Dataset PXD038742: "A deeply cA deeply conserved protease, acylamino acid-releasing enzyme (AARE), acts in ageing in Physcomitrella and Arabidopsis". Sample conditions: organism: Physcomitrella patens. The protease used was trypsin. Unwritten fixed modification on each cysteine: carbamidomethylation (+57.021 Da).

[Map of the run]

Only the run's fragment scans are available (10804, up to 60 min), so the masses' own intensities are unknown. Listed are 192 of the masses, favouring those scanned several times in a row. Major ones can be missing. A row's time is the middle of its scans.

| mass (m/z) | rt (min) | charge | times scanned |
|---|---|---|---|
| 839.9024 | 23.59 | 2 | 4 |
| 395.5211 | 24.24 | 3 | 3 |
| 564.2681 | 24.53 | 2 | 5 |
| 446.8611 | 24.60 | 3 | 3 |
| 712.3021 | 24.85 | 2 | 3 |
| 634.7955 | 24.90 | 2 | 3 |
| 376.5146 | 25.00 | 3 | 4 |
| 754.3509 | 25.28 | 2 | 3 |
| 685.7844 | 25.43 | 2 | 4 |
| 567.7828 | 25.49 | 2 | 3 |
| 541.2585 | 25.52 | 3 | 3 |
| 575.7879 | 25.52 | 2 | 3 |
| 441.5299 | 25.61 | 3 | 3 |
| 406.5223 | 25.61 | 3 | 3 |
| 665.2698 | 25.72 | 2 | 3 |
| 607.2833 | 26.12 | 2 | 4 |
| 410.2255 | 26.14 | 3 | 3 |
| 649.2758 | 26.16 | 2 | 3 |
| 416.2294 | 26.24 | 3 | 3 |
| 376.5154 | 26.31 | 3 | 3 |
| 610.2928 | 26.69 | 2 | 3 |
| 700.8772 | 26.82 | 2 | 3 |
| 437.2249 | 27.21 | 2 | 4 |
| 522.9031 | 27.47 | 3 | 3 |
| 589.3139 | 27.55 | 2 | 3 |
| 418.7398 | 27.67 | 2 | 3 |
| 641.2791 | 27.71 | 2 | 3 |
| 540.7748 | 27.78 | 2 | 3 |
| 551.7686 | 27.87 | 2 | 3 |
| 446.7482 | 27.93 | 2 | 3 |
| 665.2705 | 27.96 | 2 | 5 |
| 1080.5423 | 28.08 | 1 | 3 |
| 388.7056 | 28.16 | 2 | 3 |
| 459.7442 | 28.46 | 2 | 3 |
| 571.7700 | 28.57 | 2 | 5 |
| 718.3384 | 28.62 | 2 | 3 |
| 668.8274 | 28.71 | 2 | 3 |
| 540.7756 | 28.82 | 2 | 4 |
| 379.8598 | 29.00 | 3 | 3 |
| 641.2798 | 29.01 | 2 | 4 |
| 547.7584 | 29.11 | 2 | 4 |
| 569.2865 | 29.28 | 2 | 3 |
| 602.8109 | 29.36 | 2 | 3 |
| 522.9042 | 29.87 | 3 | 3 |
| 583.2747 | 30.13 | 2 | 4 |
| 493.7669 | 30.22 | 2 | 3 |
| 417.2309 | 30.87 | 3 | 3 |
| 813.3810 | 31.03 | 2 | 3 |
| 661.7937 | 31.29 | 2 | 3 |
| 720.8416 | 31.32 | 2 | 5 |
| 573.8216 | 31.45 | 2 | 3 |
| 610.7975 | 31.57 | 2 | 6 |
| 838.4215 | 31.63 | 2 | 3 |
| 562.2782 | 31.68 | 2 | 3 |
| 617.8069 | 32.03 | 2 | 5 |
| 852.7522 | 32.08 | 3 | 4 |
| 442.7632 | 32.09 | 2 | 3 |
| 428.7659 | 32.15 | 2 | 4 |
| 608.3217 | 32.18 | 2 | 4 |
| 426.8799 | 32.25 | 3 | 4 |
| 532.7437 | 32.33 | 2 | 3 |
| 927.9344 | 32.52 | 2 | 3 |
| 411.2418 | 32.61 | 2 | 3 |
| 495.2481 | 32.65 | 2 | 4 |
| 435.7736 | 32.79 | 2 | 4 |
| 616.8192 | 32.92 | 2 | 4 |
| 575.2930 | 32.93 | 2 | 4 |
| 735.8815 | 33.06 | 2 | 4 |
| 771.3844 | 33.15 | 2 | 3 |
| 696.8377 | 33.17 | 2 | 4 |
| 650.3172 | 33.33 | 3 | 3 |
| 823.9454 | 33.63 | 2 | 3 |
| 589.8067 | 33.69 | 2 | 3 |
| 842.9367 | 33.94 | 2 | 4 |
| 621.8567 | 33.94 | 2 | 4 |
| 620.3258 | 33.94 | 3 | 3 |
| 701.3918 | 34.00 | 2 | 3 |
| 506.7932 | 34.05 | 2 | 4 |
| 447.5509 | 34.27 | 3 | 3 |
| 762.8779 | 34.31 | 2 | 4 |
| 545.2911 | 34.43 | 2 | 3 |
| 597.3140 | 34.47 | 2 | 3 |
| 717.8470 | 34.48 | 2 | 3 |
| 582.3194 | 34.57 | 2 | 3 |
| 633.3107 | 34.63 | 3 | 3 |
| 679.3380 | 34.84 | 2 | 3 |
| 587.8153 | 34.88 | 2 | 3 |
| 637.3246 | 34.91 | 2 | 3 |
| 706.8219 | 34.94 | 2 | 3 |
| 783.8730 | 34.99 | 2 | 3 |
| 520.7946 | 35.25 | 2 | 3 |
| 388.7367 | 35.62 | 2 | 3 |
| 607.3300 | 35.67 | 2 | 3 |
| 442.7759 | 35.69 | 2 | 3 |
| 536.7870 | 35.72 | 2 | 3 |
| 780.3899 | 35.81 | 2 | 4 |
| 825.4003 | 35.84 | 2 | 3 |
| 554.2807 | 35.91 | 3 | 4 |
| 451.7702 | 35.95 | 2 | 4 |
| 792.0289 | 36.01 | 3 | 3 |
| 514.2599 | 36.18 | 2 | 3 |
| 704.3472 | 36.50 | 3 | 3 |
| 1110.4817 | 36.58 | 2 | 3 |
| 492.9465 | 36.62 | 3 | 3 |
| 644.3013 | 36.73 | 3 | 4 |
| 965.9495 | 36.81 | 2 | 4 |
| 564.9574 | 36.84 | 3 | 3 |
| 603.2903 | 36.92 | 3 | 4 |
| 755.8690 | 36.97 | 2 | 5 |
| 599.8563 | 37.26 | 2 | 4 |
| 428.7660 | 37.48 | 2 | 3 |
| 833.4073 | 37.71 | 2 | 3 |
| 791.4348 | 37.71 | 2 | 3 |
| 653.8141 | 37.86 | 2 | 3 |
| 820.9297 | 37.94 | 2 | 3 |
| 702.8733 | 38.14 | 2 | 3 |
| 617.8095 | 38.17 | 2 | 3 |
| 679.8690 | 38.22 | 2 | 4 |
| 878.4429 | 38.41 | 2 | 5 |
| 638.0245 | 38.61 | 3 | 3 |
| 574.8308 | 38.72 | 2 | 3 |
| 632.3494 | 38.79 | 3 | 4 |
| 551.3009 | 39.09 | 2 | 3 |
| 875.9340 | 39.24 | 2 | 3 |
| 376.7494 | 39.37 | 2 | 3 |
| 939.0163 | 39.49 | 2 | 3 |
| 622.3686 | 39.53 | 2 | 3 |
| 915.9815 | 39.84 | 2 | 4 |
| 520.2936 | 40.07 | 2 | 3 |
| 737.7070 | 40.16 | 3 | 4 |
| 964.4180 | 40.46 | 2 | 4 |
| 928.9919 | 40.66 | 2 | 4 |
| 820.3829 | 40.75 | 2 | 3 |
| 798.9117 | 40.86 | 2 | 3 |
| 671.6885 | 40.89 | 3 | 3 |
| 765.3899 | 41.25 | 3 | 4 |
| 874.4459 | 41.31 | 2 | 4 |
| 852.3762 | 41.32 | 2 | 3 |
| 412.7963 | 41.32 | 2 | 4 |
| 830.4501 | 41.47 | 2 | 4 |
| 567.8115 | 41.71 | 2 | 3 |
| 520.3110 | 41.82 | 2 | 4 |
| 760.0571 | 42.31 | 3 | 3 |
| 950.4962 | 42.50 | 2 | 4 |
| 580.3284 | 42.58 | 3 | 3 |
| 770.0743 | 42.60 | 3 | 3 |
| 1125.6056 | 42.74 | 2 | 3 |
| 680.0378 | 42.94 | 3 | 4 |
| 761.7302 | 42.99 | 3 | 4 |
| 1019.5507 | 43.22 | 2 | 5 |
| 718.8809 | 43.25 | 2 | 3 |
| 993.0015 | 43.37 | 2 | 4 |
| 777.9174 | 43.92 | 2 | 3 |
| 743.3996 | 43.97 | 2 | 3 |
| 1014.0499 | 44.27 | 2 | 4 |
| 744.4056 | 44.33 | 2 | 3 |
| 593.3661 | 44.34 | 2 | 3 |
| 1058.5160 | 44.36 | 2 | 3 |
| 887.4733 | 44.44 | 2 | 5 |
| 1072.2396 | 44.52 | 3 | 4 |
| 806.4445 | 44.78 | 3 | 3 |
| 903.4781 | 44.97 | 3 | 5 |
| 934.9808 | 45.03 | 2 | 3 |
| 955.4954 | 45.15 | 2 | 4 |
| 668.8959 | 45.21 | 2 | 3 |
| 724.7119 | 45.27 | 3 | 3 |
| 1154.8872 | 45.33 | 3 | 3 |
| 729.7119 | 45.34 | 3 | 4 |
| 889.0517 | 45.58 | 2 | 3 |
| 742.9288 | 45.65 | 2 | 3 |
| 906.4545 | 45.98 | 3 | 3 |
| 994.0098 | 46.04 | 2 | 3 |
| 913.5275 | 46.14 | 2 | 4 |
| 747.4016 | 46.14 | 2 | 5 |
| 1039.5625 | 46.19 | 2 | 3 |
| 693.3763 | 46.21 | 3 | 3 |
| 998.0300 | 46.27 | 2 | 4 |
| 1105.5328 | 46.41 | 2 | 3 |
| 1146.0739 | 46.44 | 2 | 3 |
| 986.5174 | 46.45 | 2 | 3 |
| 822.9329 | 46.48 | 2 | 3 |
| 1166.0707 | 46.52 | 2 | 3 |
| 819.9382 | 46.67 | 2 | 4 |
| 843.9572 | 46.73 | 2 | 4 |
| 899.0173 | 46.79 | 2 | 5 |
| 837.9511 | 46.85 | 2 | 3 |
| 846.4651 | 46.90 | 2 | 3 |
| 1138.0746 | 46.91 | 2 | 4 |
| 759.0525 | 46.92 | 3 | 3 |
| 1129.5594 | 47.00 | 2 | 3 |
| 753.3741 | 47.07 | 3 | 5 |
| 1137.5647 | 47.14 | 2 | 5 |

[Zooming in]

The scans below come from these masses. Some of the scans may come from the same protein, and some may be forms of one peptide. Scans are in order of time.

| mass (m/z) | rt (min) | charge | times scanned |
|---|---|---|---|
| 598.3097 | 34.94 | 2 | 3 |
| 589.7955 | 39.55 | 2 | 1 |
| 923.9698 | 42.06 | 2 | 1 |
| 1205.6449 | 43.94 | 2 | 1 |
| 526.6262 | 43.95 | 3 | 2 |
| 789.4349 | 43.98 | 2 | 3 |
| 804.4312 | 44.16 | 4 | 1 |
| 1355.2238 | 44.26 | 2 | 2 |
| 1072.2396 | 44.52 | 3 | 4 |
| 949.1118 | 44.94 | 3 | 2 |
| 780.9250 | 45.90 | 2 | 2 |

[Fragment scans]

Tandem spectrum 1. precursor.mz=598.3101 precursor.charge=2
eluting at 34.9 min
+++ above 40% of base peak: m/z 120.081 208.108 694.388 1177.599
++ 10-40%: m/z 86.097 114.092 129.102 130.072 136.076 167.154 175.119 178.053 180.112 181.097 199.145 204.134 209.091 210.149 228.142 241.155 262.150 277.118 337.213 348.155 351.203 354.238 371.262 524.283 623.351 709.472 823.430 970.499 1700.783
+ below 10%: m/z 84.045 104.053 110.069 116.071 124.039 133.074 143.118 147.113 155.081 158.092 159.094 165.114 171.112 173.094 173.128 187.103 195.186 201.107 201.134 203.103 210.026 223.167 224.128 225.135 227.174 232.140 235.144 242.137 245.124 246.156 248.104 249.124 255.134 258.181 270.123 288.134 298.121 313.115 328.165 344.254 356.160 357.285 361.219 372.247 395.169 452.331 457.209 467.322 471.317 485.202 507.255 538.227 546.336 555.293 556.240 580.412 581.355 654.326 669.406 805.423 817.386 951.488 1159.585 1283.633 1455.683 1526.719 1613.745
Possible sequences: {"QPFEAVYVSR": "99%"}
Source protein: Prolyl endopeptidase (LOC112289886, A0A2K1JRJ6, Physcomitrium patens)
Peak assignments: 84.045 [Imm-E-18], 120.081 [Imm-F], 136.076 [Imm-Y], 158.092 [y1-17], 175.119 [y1], 208.108 [b2-18], 209.091 [b2-17], 245.124 [y2-17], 262.150 [y2], 348.155 [internal FEA], 356.160 [b3-17], 361.219 [y3], 485.202 [b4-17], 507.255 [y4-17], 524.283 [y4], 556.240 [b5-17], 623.351 [y5], 654.326 [b6-18], 694.388 [y6], 805.423 [y7-18], 817.386 [b7-18], 823.430 [y7], 970.499 [y8]

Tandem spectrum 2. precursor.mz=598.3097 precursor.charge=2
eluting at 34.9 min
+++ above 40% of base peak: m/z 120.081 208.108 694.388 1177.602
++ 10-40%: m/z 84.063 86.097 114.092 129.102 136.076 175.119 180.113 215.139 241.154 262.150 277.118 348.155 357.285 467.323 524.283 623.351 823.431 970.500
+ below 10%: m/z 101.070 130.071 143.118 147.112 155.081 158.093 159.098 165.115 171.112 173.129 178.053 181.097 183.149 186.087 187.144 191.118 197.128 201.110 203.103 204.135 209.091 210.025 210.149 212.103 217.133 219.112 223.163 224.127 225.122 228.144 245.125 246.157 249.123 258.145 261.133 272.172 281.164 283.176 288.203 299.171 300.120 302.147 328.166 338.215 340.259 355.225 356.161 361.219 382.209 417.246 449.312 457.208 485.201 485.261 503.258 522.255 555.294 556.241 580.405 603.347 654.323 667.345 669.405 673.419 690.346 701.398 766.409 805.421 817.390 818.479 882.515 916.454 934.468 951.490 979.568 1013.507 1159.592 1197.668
The same precursor as scan 1 and at about the same time. The peaks in common include scan 1's y1, y2, y3, y4, y5, y6, y7 and y8.
Possible sequences: {"QPFEAVYVSR": "99%"}
Source protein: Prolyl endopeptidase (LOC112289886, A0A2K1JRJ6, Physcomitrium patens)
Peak assignments: 101.070 [a1], 120.081 [Imm-F], 136.076 [Imm-Y], 143.118 [internal AV-28], 158.093 [y1-17], 171.112 [internal AV], 175.119 [y1], 208.108 [b2-18], 209.091 [b2-17], 245.125 [y2-17], 249.123 [internal FE-28], 262.150 [y2], 277.118 [internal FE], 348.155 [internal FEA], 356.161 [b3-17], 361.219 [y3], 485.201 [b4-17], 524.283 [y4], 556.241 [b5-17], 623.351 [y5], 654.323 [b6-18], 694.388 [y6], 805.421 [y7-18], 817.390 [b7-18], 823.431 [y7], 916.454 [b8-18], 934.468 [b8], 970.500 [y8]
Probable co-eluting peptide: EIGQYSVEIR (2+, m/z 597.31): 288.203 [y2], 417.246 [y3], 603.347 [y5], 766.409 [y6], 951.490 [y8]

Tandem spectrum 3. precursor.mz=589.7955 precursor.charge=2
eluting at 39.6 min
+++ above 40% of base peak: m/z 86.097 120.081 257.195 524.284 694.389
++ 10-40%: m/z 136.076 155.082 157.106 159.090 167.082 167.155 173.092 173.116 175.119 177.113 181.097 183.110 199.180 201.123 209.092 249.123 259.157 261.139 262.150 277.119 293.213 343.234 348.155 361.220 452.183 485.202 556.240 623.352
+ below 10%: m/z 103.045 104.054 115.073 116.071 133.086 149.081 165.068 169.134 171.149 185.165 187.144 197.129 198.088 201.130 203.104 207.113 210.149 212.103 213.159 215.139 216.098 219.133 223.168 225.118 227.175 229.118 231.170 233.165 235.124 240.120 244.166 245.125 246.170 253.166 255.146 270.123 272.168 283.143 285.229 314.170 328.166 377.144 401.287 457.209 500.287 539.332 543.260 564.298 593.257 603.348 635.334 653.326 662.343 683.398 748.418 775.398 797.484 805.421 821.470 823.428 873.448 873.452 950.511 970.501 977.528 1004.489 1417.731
Relative to scan 2, the neutral mass is about 17.03 Da lighter. The peaks in common include scan 2's y1, y2, y3, y4, y5, y6, y7 and y8.
Possible sequences: {"[Gln->pyro-Glu]-QPFEAVYVSR": "99%"}
Source protein: Prolyl endopeptidase (LOC112289886, A0A2K1JRJ6, Physcomitrium patens)
Peak assignments: 120.081 [Imm-F], 136.076 [Imm-Y], 175.119 [y1], 181.097 [a2], 209.092 [b2], 245.125 [y2-17], 262.150 [y2], 328.166 [a3], 348.155 [internal FEA], 361.220 [y3], 457.209 [a4], 485.202 [b4], 524.284 [y4], 556.240 [b5], 623.352 [y5], 694.389 [y6], 805.421 [y7-18], 823.428 [y7], 970.501 [y8]

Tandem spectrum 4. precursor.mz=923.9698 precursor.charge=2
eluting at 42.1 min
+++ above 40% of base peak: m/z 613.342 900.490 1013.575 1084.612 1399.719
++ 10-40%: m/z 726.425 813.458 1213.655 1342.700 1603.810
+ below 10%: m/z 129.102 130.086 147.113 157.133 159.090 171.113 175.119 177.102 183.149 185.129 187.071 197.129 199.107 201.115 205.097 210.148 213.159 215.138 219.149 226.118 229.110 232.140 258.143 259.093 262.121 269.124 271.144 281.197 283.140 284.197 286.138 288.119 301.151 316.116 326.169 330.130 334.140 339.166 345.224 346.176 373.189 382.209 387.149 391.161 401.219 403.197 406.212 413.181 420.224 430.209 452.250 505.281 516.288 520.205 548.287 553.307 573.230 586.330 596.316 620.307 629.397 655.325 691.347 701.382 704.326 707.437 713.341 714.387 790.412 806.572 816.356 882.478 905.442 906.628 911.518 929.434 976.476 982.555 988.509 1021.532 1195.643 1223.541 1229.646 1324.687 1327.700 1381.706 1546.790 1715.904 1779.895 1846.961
Possible sequences: {"GSVGFGEEALSSLPGNIGR": "99%"}
Source protein: Prolyl endopeptidase (LOC112289886, A0A2K1JRJ6, Physcomitrium patens)
Peak assignments: 171.113 [internal IG], 175.119 [y1], 177.102 [internal GF-28], 187.071 [internal GE], 205.097 [internal GF], 226.118 [b3-18], 232.140 [y2], 259.093 [internal EE], 269.124 [internal PGN], 283.140 [b4-18], 301.151 [b4], 316.116 [internal GEE], 330.130 [internal EEA], 334.140 [internal FGE], 345.224 [y3], 382.209 [internal LPGN], 387.149 [internal GEEA], 391.161 [internal GFGE], 430.209 [b5-18], 516.288 [y5], 596.316 [y6-17], 613.342 [y6], 726.425 [y7], 813.458 [y8], 816.356 [b9-18], 882.478 [y9-18], 900.490 [y9], 929.434 [b10-18], 1013.575 [y10], 1084.612 [y11], 1195.643 [y12-18], 1213.655 [y12], 1324.687 [y13-18], 1342.700 [y13], 1381.706 [y14-18], 1399.719 [y14], 1546.790 [y15], 1603.810 [y16]
Probable co-eluting peptide: ALVFDQGDRITQSISCADVADVCVK (3+, m/z 923.12): 147.113 [y1], 185.129 [b2], 284.197 [b3], 406.212 [y3], 505.281 [y4], 620.307 [y5], 691.347 [y6], 790.412 [y7], 905.442 [y8], 976.476 [y9], 1223.541 [y11]

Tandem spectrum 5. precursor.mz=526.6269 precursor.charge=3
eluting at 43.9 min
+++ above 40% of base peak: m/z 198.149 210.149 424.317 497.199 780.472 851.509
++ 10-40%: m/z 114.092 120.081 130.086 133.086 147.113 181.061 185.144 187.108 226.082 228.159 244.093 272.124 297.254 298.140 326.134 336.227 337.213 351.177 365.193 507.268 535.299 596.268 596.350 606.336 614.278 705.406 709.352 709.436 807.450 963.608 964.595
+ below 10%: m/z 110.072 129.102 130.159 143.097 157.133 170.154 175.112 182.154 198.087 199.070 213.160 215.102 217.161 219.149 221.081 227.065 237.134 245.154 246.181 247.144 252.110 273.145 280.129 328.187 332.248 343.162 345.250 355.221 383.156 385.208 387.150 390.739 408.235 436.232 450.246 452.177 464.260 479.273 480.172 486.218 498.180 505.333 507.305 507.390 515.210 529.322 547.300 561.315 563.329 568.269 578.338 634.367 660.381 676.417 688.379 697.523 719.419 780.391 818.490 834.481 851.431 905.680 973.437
Possible sequences: {"QDVGDVLAALNHVVK": "99%"}
Source protein: Prolyl endopeptidase (LOC112289886, A0A2K1JRJ6, Physcomitrium patens)
Peak assignments: 110.072 [Imm-H], 129.102 [y1-18], 130.086 [y1-17], 147.113 [y1], 226.082 [b2-18], 227.065 [b2-17], 244.093 [b2], 246.181 [y2], 272.124 [internal DVG], 326.134 [b3-17], 328.187 [internal DVL], 343.162 [b3], 345.250 [y3], 351.177 [internal NHV], 355.221 [y6^2], 365.193 [internal LNH], 383.156 [b4-17], 385.208 [internal GDVL], 387.150 [internal DVGD], 390.739 [y7^2], 436.232 [internal ALNH], 464.260 [internal LNHV], 497.199 [b5-18], 498.180 [b5-17], 515.210 [b5], 596.268 [b6-18], 596.350 [y5], 614.278 [b6], 709.352 [b7-18], 709.436 [y6], 780.391 [b8-18], 780.472 [y7], 834.481 [y8-17], 851.431 [b9-18], 851.509 [y8], 964.595 [y9]
Probable co-eluting peptide: FVFLPFQR (2+, m/z 527.30): 247.144 [b2], 450.246 [y3], 547.300 [y4], 660.381 [y5], 807.450 [y6]

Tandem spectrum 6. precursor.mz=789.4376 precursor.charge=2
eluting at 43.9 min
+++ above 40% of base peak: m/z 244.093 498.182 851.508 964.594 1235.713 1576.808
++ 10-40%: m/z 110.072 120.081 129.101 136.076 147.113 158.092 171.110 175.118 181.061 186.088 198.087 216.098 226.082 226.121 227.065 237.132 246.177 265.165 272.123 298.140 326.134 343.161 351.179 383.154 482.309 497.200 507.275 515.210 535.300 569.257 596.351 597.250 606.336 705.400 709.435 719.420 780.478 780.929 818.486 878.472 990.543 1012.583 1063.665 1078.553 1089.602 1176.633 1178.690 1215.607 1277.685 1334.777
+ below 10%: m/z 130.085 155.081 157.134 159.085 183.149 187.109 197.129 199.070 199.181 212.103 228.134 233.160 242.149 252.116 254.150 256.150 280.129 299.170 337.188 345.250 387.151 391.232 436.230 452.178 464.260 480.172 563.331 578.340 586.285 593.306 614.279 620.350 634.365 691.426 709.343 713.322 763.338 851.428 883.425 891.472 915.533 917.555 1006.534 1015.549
The same neutral mass as scan 5, at another charge and at about the same time. Recurring here: scan 5's b6, y1, y3, y5, y6, y7, y8 and y9.
Possible sequences: {"QDVGDVLAALNHVVK": "99%"}
Source protein: Prolyl endopeptidase (LOC112289886, A0A2K1JRJ6, Physcomitrium patens)
Peak assignments: 110.072 [Imm-H], 129.101 [y1-18], 130.085 [y1-17], 147.113 [y1], 216.098 [a2], 226.082 [b2-18], 227.065 [b2-17], 228.134 [internal LN], 237.132 [internal HV], 244.093 [b2], 272.123 [internal DVG], 299.170 [internal ALN], 326.134 [b3-17], 343.161 [b3], 345.250 [y3], 351.179 [internal NHV], 383.154 [b4-17], 387.151 [internal DVGD], 436.230 [internal ALNH], 464.260 [internal LNHV], 482.309 [y4], 497.200 [b5-18], 498.182 [b5-17], 515.210 [b5], 586.285 [a6], 596.351 [y5], 597.250 [b6-17], 614.279 [b6], 709.435 [y6], 780.478 [y7], 780.929 [prec-17^2], 851.428 [b9-18], 851.508 [y8], 964.594 [y9], 1063.665 [y10], 1078.553 [b11-18], 1178.690 [y11], 1215.607 [b12-18], 1235.713 [y12], 1334.777 [y13]

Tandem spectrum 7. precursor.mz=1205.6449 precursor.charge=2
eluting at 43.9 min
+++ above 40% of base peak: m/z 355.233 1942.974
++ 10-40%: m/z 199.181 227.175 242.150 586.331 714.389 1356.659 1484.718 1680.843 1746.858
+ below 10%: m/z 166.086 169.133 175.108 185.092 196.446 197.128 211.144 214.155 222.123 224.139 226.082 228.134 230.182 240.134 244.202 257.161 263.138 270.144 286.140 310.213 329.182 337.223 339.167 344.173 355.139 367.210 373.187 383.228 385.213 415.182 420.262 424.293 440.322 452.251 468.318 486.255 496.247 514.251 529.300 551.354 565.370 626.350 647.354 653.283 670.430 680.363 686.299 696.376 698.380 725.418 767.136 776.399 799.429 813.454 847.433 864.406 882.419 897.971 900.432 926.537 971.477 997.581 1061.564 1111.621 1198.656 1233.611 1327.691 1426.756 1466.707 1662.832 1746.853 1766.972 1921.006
Possible sequences: {"IIQIPVPSTEVGDTLAEGAKQPF": "99%"}
Source protein: Prolyl endopeptidase (LOC112289886, A0A2K1JRJ6, Physcomitrium patens)
Peak assignments: 166.086 [y1], 199.181 [a2], 227.175 [b2], 257.161 [internal GAK], 263.138 [y2], 286.140 [internal PST], 310.213 [internal IPV], 337.223 [b3-18], 355.233 [b3], 373.187 [y3-18], 415.182 [internal PSTE], 440.322 [a4], 468.318 [b4], 514.251 [internal PSTEV], 565.370 [b5], 647.354 [y6], 776.399 [y7], 847.433 [y8], 1061.564 [y10], 1233.611 [y12], 1746.853 [y17], 1942.974 [y19]

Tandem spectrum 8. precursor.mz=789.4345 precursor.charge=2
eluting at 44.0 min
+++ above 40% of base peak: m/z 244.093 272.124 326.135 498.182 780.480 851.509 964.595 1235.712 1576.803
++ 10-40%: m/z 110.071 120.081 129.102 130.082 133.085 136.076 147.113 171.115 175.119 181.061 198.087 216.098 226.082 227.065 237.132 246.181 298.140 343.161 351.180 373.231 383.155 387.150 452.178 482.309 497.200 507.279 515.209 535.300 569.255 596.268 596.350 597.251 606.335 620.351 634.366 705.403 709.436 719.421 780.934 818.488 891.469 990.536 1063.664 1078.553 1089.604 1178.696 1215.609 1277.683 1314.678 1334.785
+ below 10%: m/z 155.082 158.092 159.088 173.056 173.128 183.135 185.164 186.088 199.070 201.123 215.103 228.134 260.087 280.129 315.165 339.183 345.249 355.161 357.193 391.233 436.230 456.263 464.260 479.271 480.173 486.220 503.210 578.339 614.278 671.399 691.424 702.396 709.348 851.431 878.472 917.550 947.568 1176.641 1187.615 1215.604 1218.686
Same neutral mass as scan 5, at another charge and at about the same time. Shared peaks include scan 5's y1, y2, y3, y5, y6, y7, y8 and y9.
Possible sequences: {"QDVGDVLAALNHVVK": "99%"}
Source protein: Prolyl endopeptidase (LOC112289886, A0A2K1JRJ6, Physcomitrium patens)
Peak assignments: 110.071 [Imm-H], 129.102 [y1-18], 147.113 [y1], 173.056 [internal GD], 215.103 [internal DV], 216.098 [a2], 226.082 [b2-18], 227.065 [b2-17], 228.134 [internal LN], 237.132 [internal HV], 244.093 [b2], 246.181 [y2], 272.124 [internal DVG], 315.165 [a3], 326.135 [b3-17], 343.161 [b3], 345.249 [y3], 351.180 [internal NHV], 383.155 [b4-17], 387.150 [internal DVGD], 436.230 [internal ALNH], 464.260 [internal LNHV], 482.309 [y4], 497.200 [b5-18], 498.182 [b5-17], 515.209 [b5], 596.268 [b6-18], 596.350 [y5], 597.251 [b6-17], 614.278 [b6], 709.348 [b7-18], 709.436 [y6], 780.480 [y7], 851.431 [b9-18], 851.509 [y8], 947.568 [y9-17], 964.595 [y9], 1063.664 [y10], 1078.553 [b11-18], 1178.696 [y11], 1215.609 [b12-18], 1218.686 [y12-17], 1235.712 [y12], 1314.678 [b13-18], 1334.785 [y13]

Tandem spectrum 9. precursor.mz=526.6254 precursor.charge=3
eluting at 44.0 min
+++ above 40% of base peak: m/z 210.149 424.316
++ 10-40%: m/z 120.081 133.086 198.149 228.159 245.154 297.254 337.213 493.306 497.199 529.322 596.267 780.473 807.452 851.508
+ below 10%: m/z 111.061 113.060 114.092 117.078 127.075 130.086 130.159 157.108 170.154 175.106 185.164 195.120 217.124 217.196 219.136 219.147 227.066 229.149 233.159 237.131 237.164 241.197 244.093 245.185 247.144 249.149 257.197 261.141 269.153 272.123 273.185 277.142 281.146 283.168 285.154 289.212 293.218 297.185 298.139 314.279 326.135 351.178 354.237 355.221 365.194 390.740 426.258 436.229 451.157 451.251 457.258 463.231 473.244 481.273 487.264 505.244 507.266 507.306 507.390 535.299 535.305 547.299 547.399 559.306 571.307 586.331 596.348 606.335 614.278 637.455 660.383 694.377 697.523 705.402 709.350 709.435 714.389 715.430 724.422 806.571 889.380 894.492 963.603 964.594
The same neutral mass as scan 8, in a different charge state and at about the same time. Shared peaks include that scan's b2, b6, y5, y6, y7, y8 and y9.
Possible sequences: {"QDVGDVLAALNHVVK": "90%"}
Source protein: Prolyl endopeptidase (LOC112289886, A0A2K1JRJ6, Physcomitrium patens)
Peak assignments: 130.086 [y1-17], 227.066 [b2-17], 244.093 [b2], 326.135 [b3-17], 355.221 [y6^2], 390.740 [y7^2], 426.258 [y8^2], 497.199 [b5-18], 596.267 [b6-18], 596.348 [y5], 614.278 [b6], 709.350 [b7-18], 709.435 [y6], 780.473 [y7], 851.508 [y8], 964.594 [y9]

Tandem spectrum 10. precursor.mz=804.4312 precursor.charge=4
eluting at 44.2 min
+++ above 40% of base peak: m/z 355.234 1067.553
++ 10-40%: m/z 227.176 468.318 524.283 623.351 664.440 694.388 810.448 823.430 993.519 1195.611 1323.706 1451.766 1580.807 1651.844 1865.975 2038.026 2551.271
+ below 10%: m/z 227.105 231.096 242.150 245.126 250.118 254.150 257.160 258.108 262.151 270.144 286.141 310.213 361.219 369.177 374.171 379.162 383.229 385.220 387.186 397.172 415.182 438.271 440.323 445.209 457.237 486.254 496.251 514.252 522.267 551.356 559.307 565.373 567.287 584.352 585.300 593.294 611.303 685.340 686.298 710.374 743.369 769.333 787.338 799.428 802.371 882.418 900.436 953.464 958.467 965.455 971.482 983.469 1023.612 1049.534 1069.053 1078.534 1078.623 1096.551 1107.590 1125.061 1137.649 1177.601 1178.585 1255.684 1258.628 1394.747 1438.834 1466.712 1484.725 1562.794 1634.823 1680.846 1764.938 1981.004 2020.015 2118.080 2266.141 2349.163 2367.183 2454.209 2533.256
Against scan 7, this peptide measures about 804.42 Da heavier. Shared peaks include that scan's b2, b3, b4 and b5. Shifted by that mass: scan 7's y2 to 1067.553 (y9 here), y6 to 1451.766 (y13 here), y7 to 1580.807 (y14 here), y8 to 1651.844 (y15 here), y10 to 1865.975 (y17 here).
Possible sequences: {"IIQIPVPSTEVGDTLAEGAKQPFEAVYVSR": "99%"}
Source protein: Prolyl endopeptidase (LOC112289886, A0A2K1JRJ6, Physcomitrium patens)
Peak assignments: 227.176 [b2], 231.096 [internal TE], 242.150 [internal IQ], 245.126 [y2-17], 257.160 [internal KQ], 258.108 [internal AEG], 262.151 [y2], 286.141 [internal PST], 310.213 [internal IPV], 355.234 [b3], 361.219 [y3], 374.171 [internal PFE], 385.220 [internal GAKQ], 387.186 [internal TEVG], 415.182 [internal PSTE], 438.271 [internal QIPV], 440.323 [a4], 445.209 [internal PFEA], 468.318 [b4], 514.252 [internal PSTEV], 524.283 [y4], 565.373 [b5], 611.303 [internal PVPSTE], 623.351 [y5], 664.440 [b6], 694.388 [y6], 823.430 [y7], 1049.534 [y9-18], 1067.553 [y9], 1069.053 [y20^2], 1078.623 [b10], 1125.061 [y21-17^2], 1177.601 [y10-18], 1178.585 [y10-17], 1195.611 [y10], 1323.706 [y11], 1394.747 [y12], 1451.766 [y13], 1562.794 [y14-18], 1580.807 [y14], 1634.823 [y15-17], 1651.844 [y15], 1764.938 [y16], 1865.975 [y17], 1981.004 [y18], 2020.015 [y19-18], 2038.026 [y19], 2266.141 [y21], 2349.163 [y22-18], 2367.183 [y22], 2454.209 [y23], 2533.256 [y24-18], 2551.271 [y24]

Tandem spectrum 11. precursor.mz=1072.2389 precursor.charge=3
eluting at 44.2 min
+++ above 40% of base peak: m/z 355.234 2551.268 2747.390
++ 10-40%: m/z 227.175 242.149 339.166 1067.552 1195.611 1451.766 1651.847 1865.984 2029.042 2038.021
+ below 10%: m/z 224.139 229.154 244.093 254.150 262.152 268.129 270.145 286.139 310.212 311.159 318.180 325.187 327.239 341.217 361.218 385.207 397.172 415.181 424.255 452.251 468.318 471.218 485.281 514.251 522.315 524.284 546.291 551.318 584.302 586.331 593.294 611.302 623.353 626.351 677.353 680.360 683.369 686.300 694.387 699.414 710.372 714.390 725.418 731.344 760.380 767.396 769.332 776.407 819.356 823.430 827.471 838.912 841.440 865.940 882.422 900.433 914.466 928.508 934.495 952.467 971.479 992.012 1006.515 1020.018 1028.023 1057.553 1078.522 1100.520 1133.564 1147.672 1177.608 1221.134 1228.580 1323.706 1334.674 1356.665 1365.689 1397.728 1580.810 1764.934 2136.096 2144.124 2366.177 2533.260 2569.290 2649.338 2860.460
The same neutral mass as scan 10, at another charge and at about the same time. Shared peaks include scan 10's y11, y13, y14, y15, y16, y17, y19 and y24.
Possible sequences: {"IIQIPVPSTEVGDTLAEGAKQPFEAVYVSR": "99%"}
Source protein: Prolyl endopeptidase (LOC112289886, A0A2K1JRJ6, Physcomitrium patens)
Peak assignments: 227.175 [b2], 242.149 [internal IQ], 262.152 [y2], 268.129 [internal PST-18], 286.139 [internal PST], 310.212 [internal IPV], 327.239 [a3], 355.234 [b3], 361.218 [y3], 385.207 [internal VPST], 415.181 [internal PSTE], 468.318 [b4], 514.251 [internal PSTEV], 524.284 [y4], 611.302 [internal PVPSTE], 623.353 [y5], 694.387 [y6], 823.430 [y7], 1067.552 [y9], 1133.564 [y21^2], 1177.608 [y10-18], 1195.611 [y10], 1323.706 [y11], 1365.689 [y26-17^2], 1451.766 [y13], 1580.810 [y14], 1651.847 [y15], 1764.934 [y16], 1865.984 [y17], 2038.021 [y19], 2533.260 [y24-18], 2551.268 [y24], 2747.390 [y26], 2860.460 [y27]

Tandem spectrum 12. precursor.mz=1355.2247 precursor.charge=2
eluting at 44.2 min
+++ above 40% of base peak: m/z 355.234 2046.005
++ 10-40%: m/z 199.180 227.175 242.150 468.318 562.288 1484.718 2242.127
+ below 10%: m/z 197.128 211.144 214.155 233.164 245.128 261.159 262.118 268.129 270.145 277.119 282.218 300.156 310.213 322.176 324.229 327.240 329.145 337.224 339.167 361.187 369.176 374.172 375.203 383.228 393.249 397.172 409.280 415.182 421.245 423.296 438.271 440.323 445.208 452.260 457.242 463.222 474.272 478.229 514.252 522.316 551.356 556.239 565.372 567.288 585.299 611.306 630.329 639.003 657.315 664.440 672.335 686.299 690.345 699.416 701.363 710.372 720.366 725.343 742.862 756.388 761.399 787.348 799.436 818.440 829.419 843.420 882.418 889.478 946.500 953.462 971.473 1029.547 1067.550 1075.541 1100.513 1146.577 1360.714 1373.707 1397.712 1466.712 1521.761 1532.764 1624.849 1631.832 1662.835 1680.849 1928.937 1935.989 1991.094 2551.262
Compared with scan 7, the neutral mass is about 299.16 Da heavier. The peaks in common include that scan's b2, b3, b4 and b5. Shifted by that mass: that scan's y2 to 562.288 (y5 here), y6 to 946.500 (y9 here), y7 to 1075.541 (y10 here), y8 to 1146.577 (y11 here), y10 to 1360.714 (y13 here).
Possible sequences: {"IIQIPVPSTEVGDTLAEGAKQPFEAV": "99%"}
Source protein: Prolyl endopeptidase (LOC112289886, A0A2K1JRJ6, Physcomitrium patens)
Peak assignments: 197.128 [internal PV], 199.180 [a2], 211.144 [internal IP], 214.155 [internal IQ-28], 227.175 [b2], 242.150 [internal IQ], 245.128 [internal PF], 277.119 [internal FE], 300.156 [y3-18], 310.213 [internal IPV], 327.240 [a3], 329.145 [internal AEGA], 337.224 [b3-18], 355.234 [b3], 374.172 [internal PFE], 415.182 [internal PSTE], 438.271 [internal QIPV], 440.323 [a4], 445.208 [internal PFEA], 468.318 [b4], 514.252 [internal PSTEV], 562.288 [y5], 565.372 [b5], 611.306 [internal PVPSTE], 664.440 [b6], 672.335 [y6-18], 690.345 [y6], 818.440 [y7], 889.478 [y8], 946.500 [y9], 1075.541 [y10], 1146.577 [y11], 1360.714 [y13], 1532.764 [y15], 1631.832 [y16], 2046.005 [y20], 2242.127 [y22]

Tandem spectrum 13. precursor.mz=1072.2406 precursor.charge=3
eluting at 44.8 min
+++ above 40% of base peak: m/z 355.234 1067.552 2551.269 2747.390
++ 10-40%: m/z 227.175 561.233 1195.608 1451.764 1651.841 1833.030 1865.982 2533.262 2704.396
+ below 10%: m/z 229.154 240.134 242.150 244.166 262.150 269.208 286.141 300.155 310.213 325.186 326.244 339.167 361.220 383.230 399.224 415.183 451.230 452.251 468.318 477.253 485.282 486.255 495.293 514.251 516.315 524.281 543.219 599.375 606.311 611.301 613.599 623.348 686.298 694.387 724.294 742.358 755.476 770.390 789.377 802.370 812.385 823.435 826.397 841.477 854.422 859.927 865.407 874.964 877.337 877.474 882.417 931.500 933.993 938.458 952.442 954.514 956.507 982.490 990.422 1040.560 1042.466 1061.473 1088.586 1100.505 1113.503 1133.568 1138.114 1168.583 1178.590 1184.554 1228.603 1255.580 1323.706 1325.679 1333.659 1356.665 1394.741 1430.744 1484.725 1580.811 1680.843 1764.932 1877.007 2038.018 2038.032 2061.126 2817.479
The same neutral mass as scan 10, at another charge. The peaks in common include that scan's y12, y13, y14, y15, y16, y17, y19 and y24.
Possible sequences: {"IIQIPVPSTEVGDTLAEGAKQPFEAVYVSR": "99%"}
Source protein: Prolyl endopeptidase (LOC112289886, A0A2K1JRJ6, Physcomitrium patens)
Peak assignments: 227.175 [b2], 242.150 [internal IQ], 262.150 [y2], 286.141 [internal PST], 300.155 [internal EAV], 310.213 [internal IPV], 355.234 [b3], 361.220 [y3], 415.183 [internal PSTE], 468.318 [b4], 514.251 [internal PSTEV], 524.281 [y4], 611.301 [internal PVPSTE], 623.348 [y5], 694.387 [y6], 823.435 [y7], 982.490 [y18-17^2], 1067.552 [y9], 1133.568 [y21^2], 1178.590 [y10-17], 1195.608 [y10], 1323.706 [y11], 1325.679 [y25^2], 1394.741 [y12], 1430.744 [y27^2], 1451.764 [y13], 1580.811 [y14], 1651.841 [y15], 1764.932 [y16], 1865.982 [y17], 2038.018 [y19], 2533.262 [y24-18], 2551.269 [y24], 2747.390 [y26]

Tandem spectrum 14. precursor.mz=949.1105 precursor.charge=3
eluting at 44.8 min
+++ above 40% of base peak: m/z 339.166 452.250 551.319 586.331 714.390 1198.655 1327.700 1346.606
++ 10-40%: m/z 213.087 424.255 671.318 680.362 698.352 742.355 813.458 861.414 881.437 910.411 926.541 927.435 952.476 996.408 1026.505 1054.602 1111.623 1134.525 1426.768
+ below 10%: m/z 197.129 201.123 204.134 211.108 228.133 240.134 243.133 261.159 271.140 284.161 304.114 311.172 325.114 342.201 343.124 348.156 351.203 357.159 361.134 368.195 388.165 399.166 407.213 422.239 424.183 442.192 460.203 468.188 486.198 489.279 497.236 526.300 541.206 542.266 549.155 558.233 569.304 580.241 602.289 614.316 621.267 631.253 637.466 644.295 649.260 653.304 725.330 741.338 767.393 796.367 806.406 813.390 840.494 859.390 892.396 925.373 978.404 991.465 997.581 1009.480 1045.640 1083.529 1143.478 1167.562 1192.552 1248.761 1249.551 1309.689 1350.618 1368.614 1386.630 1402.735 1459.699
Possible sequences: {"SPVCNLAANVGTSDIPDWSYFEAFGK": "99%"}
Source protein: Prolyl endopeptidase (LOC112289886, A0A2K1JRJ6, Physcomitrium patens)
Peak assignments: 204.134 [y2], 271.140 [internal NVG], 284.161 [b3], 304.114 [internal TSD], 348.156 [internal FEA], 351.203 [y3], 357.159 [internal PVC], 361.134 [internal GTSD], 388.165 [internal CNL], 399.166 [internal PDW], 422.239 [y4], 486.198 [internal PDWS], 541.206 [b5-17], 558.233 [b5], 649.260 [internal PDWSY], 653.304 [b6-18], 671.318 [b6], 698.352 [y6], 725.330 [b7-17], 742.355 [b7], 796.367 [b8-17], 813.390 [b8], 861.414 [y7], 910.411 [y16^2], 927.435 [b9], 1009.480 [b10-17], 1026.505 [b10], 1083.529 [b11], 1134.525 [y9], 1249.551 [y10], 1346.606 [y11], 1368.614 [b14-18], 1386.630 [b14], 1459.699 [y12]

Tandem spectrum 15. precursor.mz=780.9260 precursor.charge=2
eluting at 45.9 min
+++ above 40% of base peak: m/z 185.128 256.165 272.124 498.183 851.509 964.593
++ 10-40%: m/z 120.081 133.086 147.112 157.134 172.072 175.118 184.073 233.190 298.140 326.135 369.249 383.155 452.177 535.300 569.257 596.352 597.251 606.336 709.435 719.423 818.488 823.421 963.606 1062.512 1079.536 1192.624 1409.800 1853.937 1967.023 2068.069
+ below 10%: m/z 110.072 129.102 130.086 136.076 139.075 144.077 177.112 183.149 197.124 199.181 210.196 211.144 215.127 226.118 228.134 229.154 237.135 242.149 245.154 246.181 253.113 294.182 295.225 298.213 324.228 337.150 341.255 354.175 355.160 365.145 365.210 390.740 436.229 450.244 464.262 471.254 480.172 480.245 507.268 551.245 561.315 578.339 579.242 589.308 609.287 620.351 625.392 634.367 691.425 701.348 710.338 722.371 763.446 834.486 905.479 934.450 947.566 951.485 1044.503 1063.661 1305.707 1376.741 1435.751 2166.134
Compared with scan 9, this peptide measures about 17.02 Da lighter. Recurring here: that scan's y5, y6, y7^2, y8 and y9. Shifted by that mass: scan 9's b6 to 597.251.
Possible sequences: {"[Gln->pyro-Glu]-QDVGDVLAALNHVVK": "99%"}
Source protein: Prolyl endopeptidase (LOC112289886, A0A2K1JRJ6, Physcomitrium patens)
Peak assignments: 110.072 [Imm-H], 129.102 [y1-18], 130.086 [y1-17], 147.112 [y1], 229.154 [y2-17], 246.181 [y2], 272.124 [internal DVG], 298.140 [a3], 326.135 [b3], 355.160 [a4], 365.145 [b4-18], 383.155 [b4], 390.740 [y7^2], 436.229 [internal ALNH], 450.244 [internal NHVV], 464.262 [internal LNHV], 480.172 [b5-18], 498.183 [b5], 569.257 [a6], 579.242 [b6-18], 596.352 [y5], 597.251 [b6], 709.435 [y6], 710.338 [b7], 763.446 [y7-17], 834.486 [y8-17], 851.509 [y8], 947.566 [y9-17], 964.593 [y9], 1062.512 [b11-17], 1063.661 [y10], 1079.536 [b11]
Probable co-eluting peptide: ALAILQQTIEDAFK (2+, m/z 780.93): 185.128 [b2], 256.165 [b3], 294.182 [y2], 369.249 [b4], 480.245 [y4], 609.287 [y5], 722.371 [y6], 823.421 [y7], 1192.624 [y10], 1305.707 [y11], 1376.741 [y12]

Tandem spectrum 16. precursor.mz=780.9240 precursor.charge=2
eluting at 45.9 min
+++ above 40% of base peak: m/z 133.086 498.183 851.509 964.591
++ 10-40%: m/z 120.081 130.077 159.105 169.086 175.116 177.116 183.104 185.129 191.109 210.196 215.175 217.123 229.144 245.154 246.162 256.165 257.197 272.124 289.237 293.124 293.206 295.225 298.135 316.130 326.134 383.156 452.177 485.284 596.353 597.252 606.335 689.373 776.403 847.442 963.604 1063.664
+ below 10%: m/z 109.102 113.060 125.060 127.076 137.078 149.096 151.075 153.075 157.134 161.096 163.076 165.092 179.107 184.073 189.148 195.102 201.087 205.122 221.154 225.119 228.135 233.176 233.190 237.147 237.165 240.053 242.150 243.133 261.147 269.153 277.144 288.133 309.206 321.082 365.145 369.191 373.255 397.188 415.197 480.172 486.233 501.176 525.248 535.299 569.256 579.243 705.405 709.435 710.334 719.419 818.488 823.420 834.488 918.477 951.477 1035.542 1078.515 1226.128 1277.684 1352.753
Same precursor as scan 15 and at about the same time. Recurring here: scan 15's b5, b6, b7, y5, y6, y8, y9 and y10.
Possible sequences: {"[Gln->pyro-Glu]-QDVGDVLAALNHVVK": "99%"}
Source protein: Prolyl endopeptidase (LOC112289886, A0A2K1JRJ6, Physcomitrium patens)
Peak assignments: 256.165 [internal LAA], 272.124 [internal DVG], 326.134 [b3], 365.145 [b4-18], 383.156 [b4], 480.172 [b5-18], 498.183 [b5], 569.256 [a6], 579.243 [b6-18], 596.353 [y5], 597.252 [b6], 709.435 [y6], 710.334 [b7], 834.488 [y8-17], 851.509 [y8], 964.591 [y9], 1063.664 [y10]

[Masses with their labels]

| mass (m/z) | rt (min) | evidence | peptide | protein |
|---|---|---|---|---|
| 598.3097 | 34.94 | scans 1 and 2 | QPFEAVYVSR | Prolyl endopeptidase (A0A2K1JRJ6) |
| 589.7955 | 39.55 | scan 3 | [Gln->pyro-Glu]-QPFEAVYVSR | Prolyl endopeptidase (A0A2K1JRJ6) |
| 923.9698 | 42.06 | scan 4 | GSVGFGEEALSSLPGNIGR | Prolyl endopeptidase (A0A2K1JRJ6) |
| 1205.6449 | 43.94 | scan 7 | IIQIPVPSTEVGDTLAEGAKQPF | Prolyl endopeptidase (A0A2K1JRJ6) |
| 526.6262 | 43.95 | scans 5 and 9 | QDVGDVLAALNHVVK | Prolyl endopeptidase (A0A2K1JRJ6) |
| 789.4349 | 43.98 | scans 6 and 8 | QDVGDVLAALNHVVK | Prolyl endopeptidase (A0A2K1JRJ6) |
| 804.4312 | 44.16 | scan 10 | IIQIPVPSTEVGDTLAEGAKQPFEAVYVSR | Prolyl endopeptidase (A0A2K1JRJ6) |
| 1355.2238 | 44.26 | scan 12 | IIQIPVPSTEVGDTLAEGAKQPFEAV | Prolyl endopeptidase (A0A2K1JRJ6) |
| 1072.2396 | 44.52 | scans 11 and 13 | IIQIPVPSTEVGDTLAEGAKQPFEAVYVSR | Prolyl endopeptidase (A0A2K1JRJ6) |
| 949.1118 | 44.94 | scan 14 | SPVCNLAANVGTSDIPDWSYFEAFGK | Prolyl endopeptidase (A0A2K1JRJ6) |
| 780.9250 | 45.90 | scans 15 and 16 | [Gln->pyro-Glu]-QDVGDVLAALNHVVK | Prolyl endopeptidase (A0A2K1JRJ6) |

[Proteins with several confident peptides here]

- Scans 1, 2, 3, 4, 5, 6, 7, 8, 9, 10, 11, 12, 13, 14, 15 and 16: 7 peptides of Prolyl endopeptidase (LOC112289886, A0A2K1JRJ6, Physcomitrium patens). These scans cover residues 500-529, 589-622 and 661-686 of its 783 residues.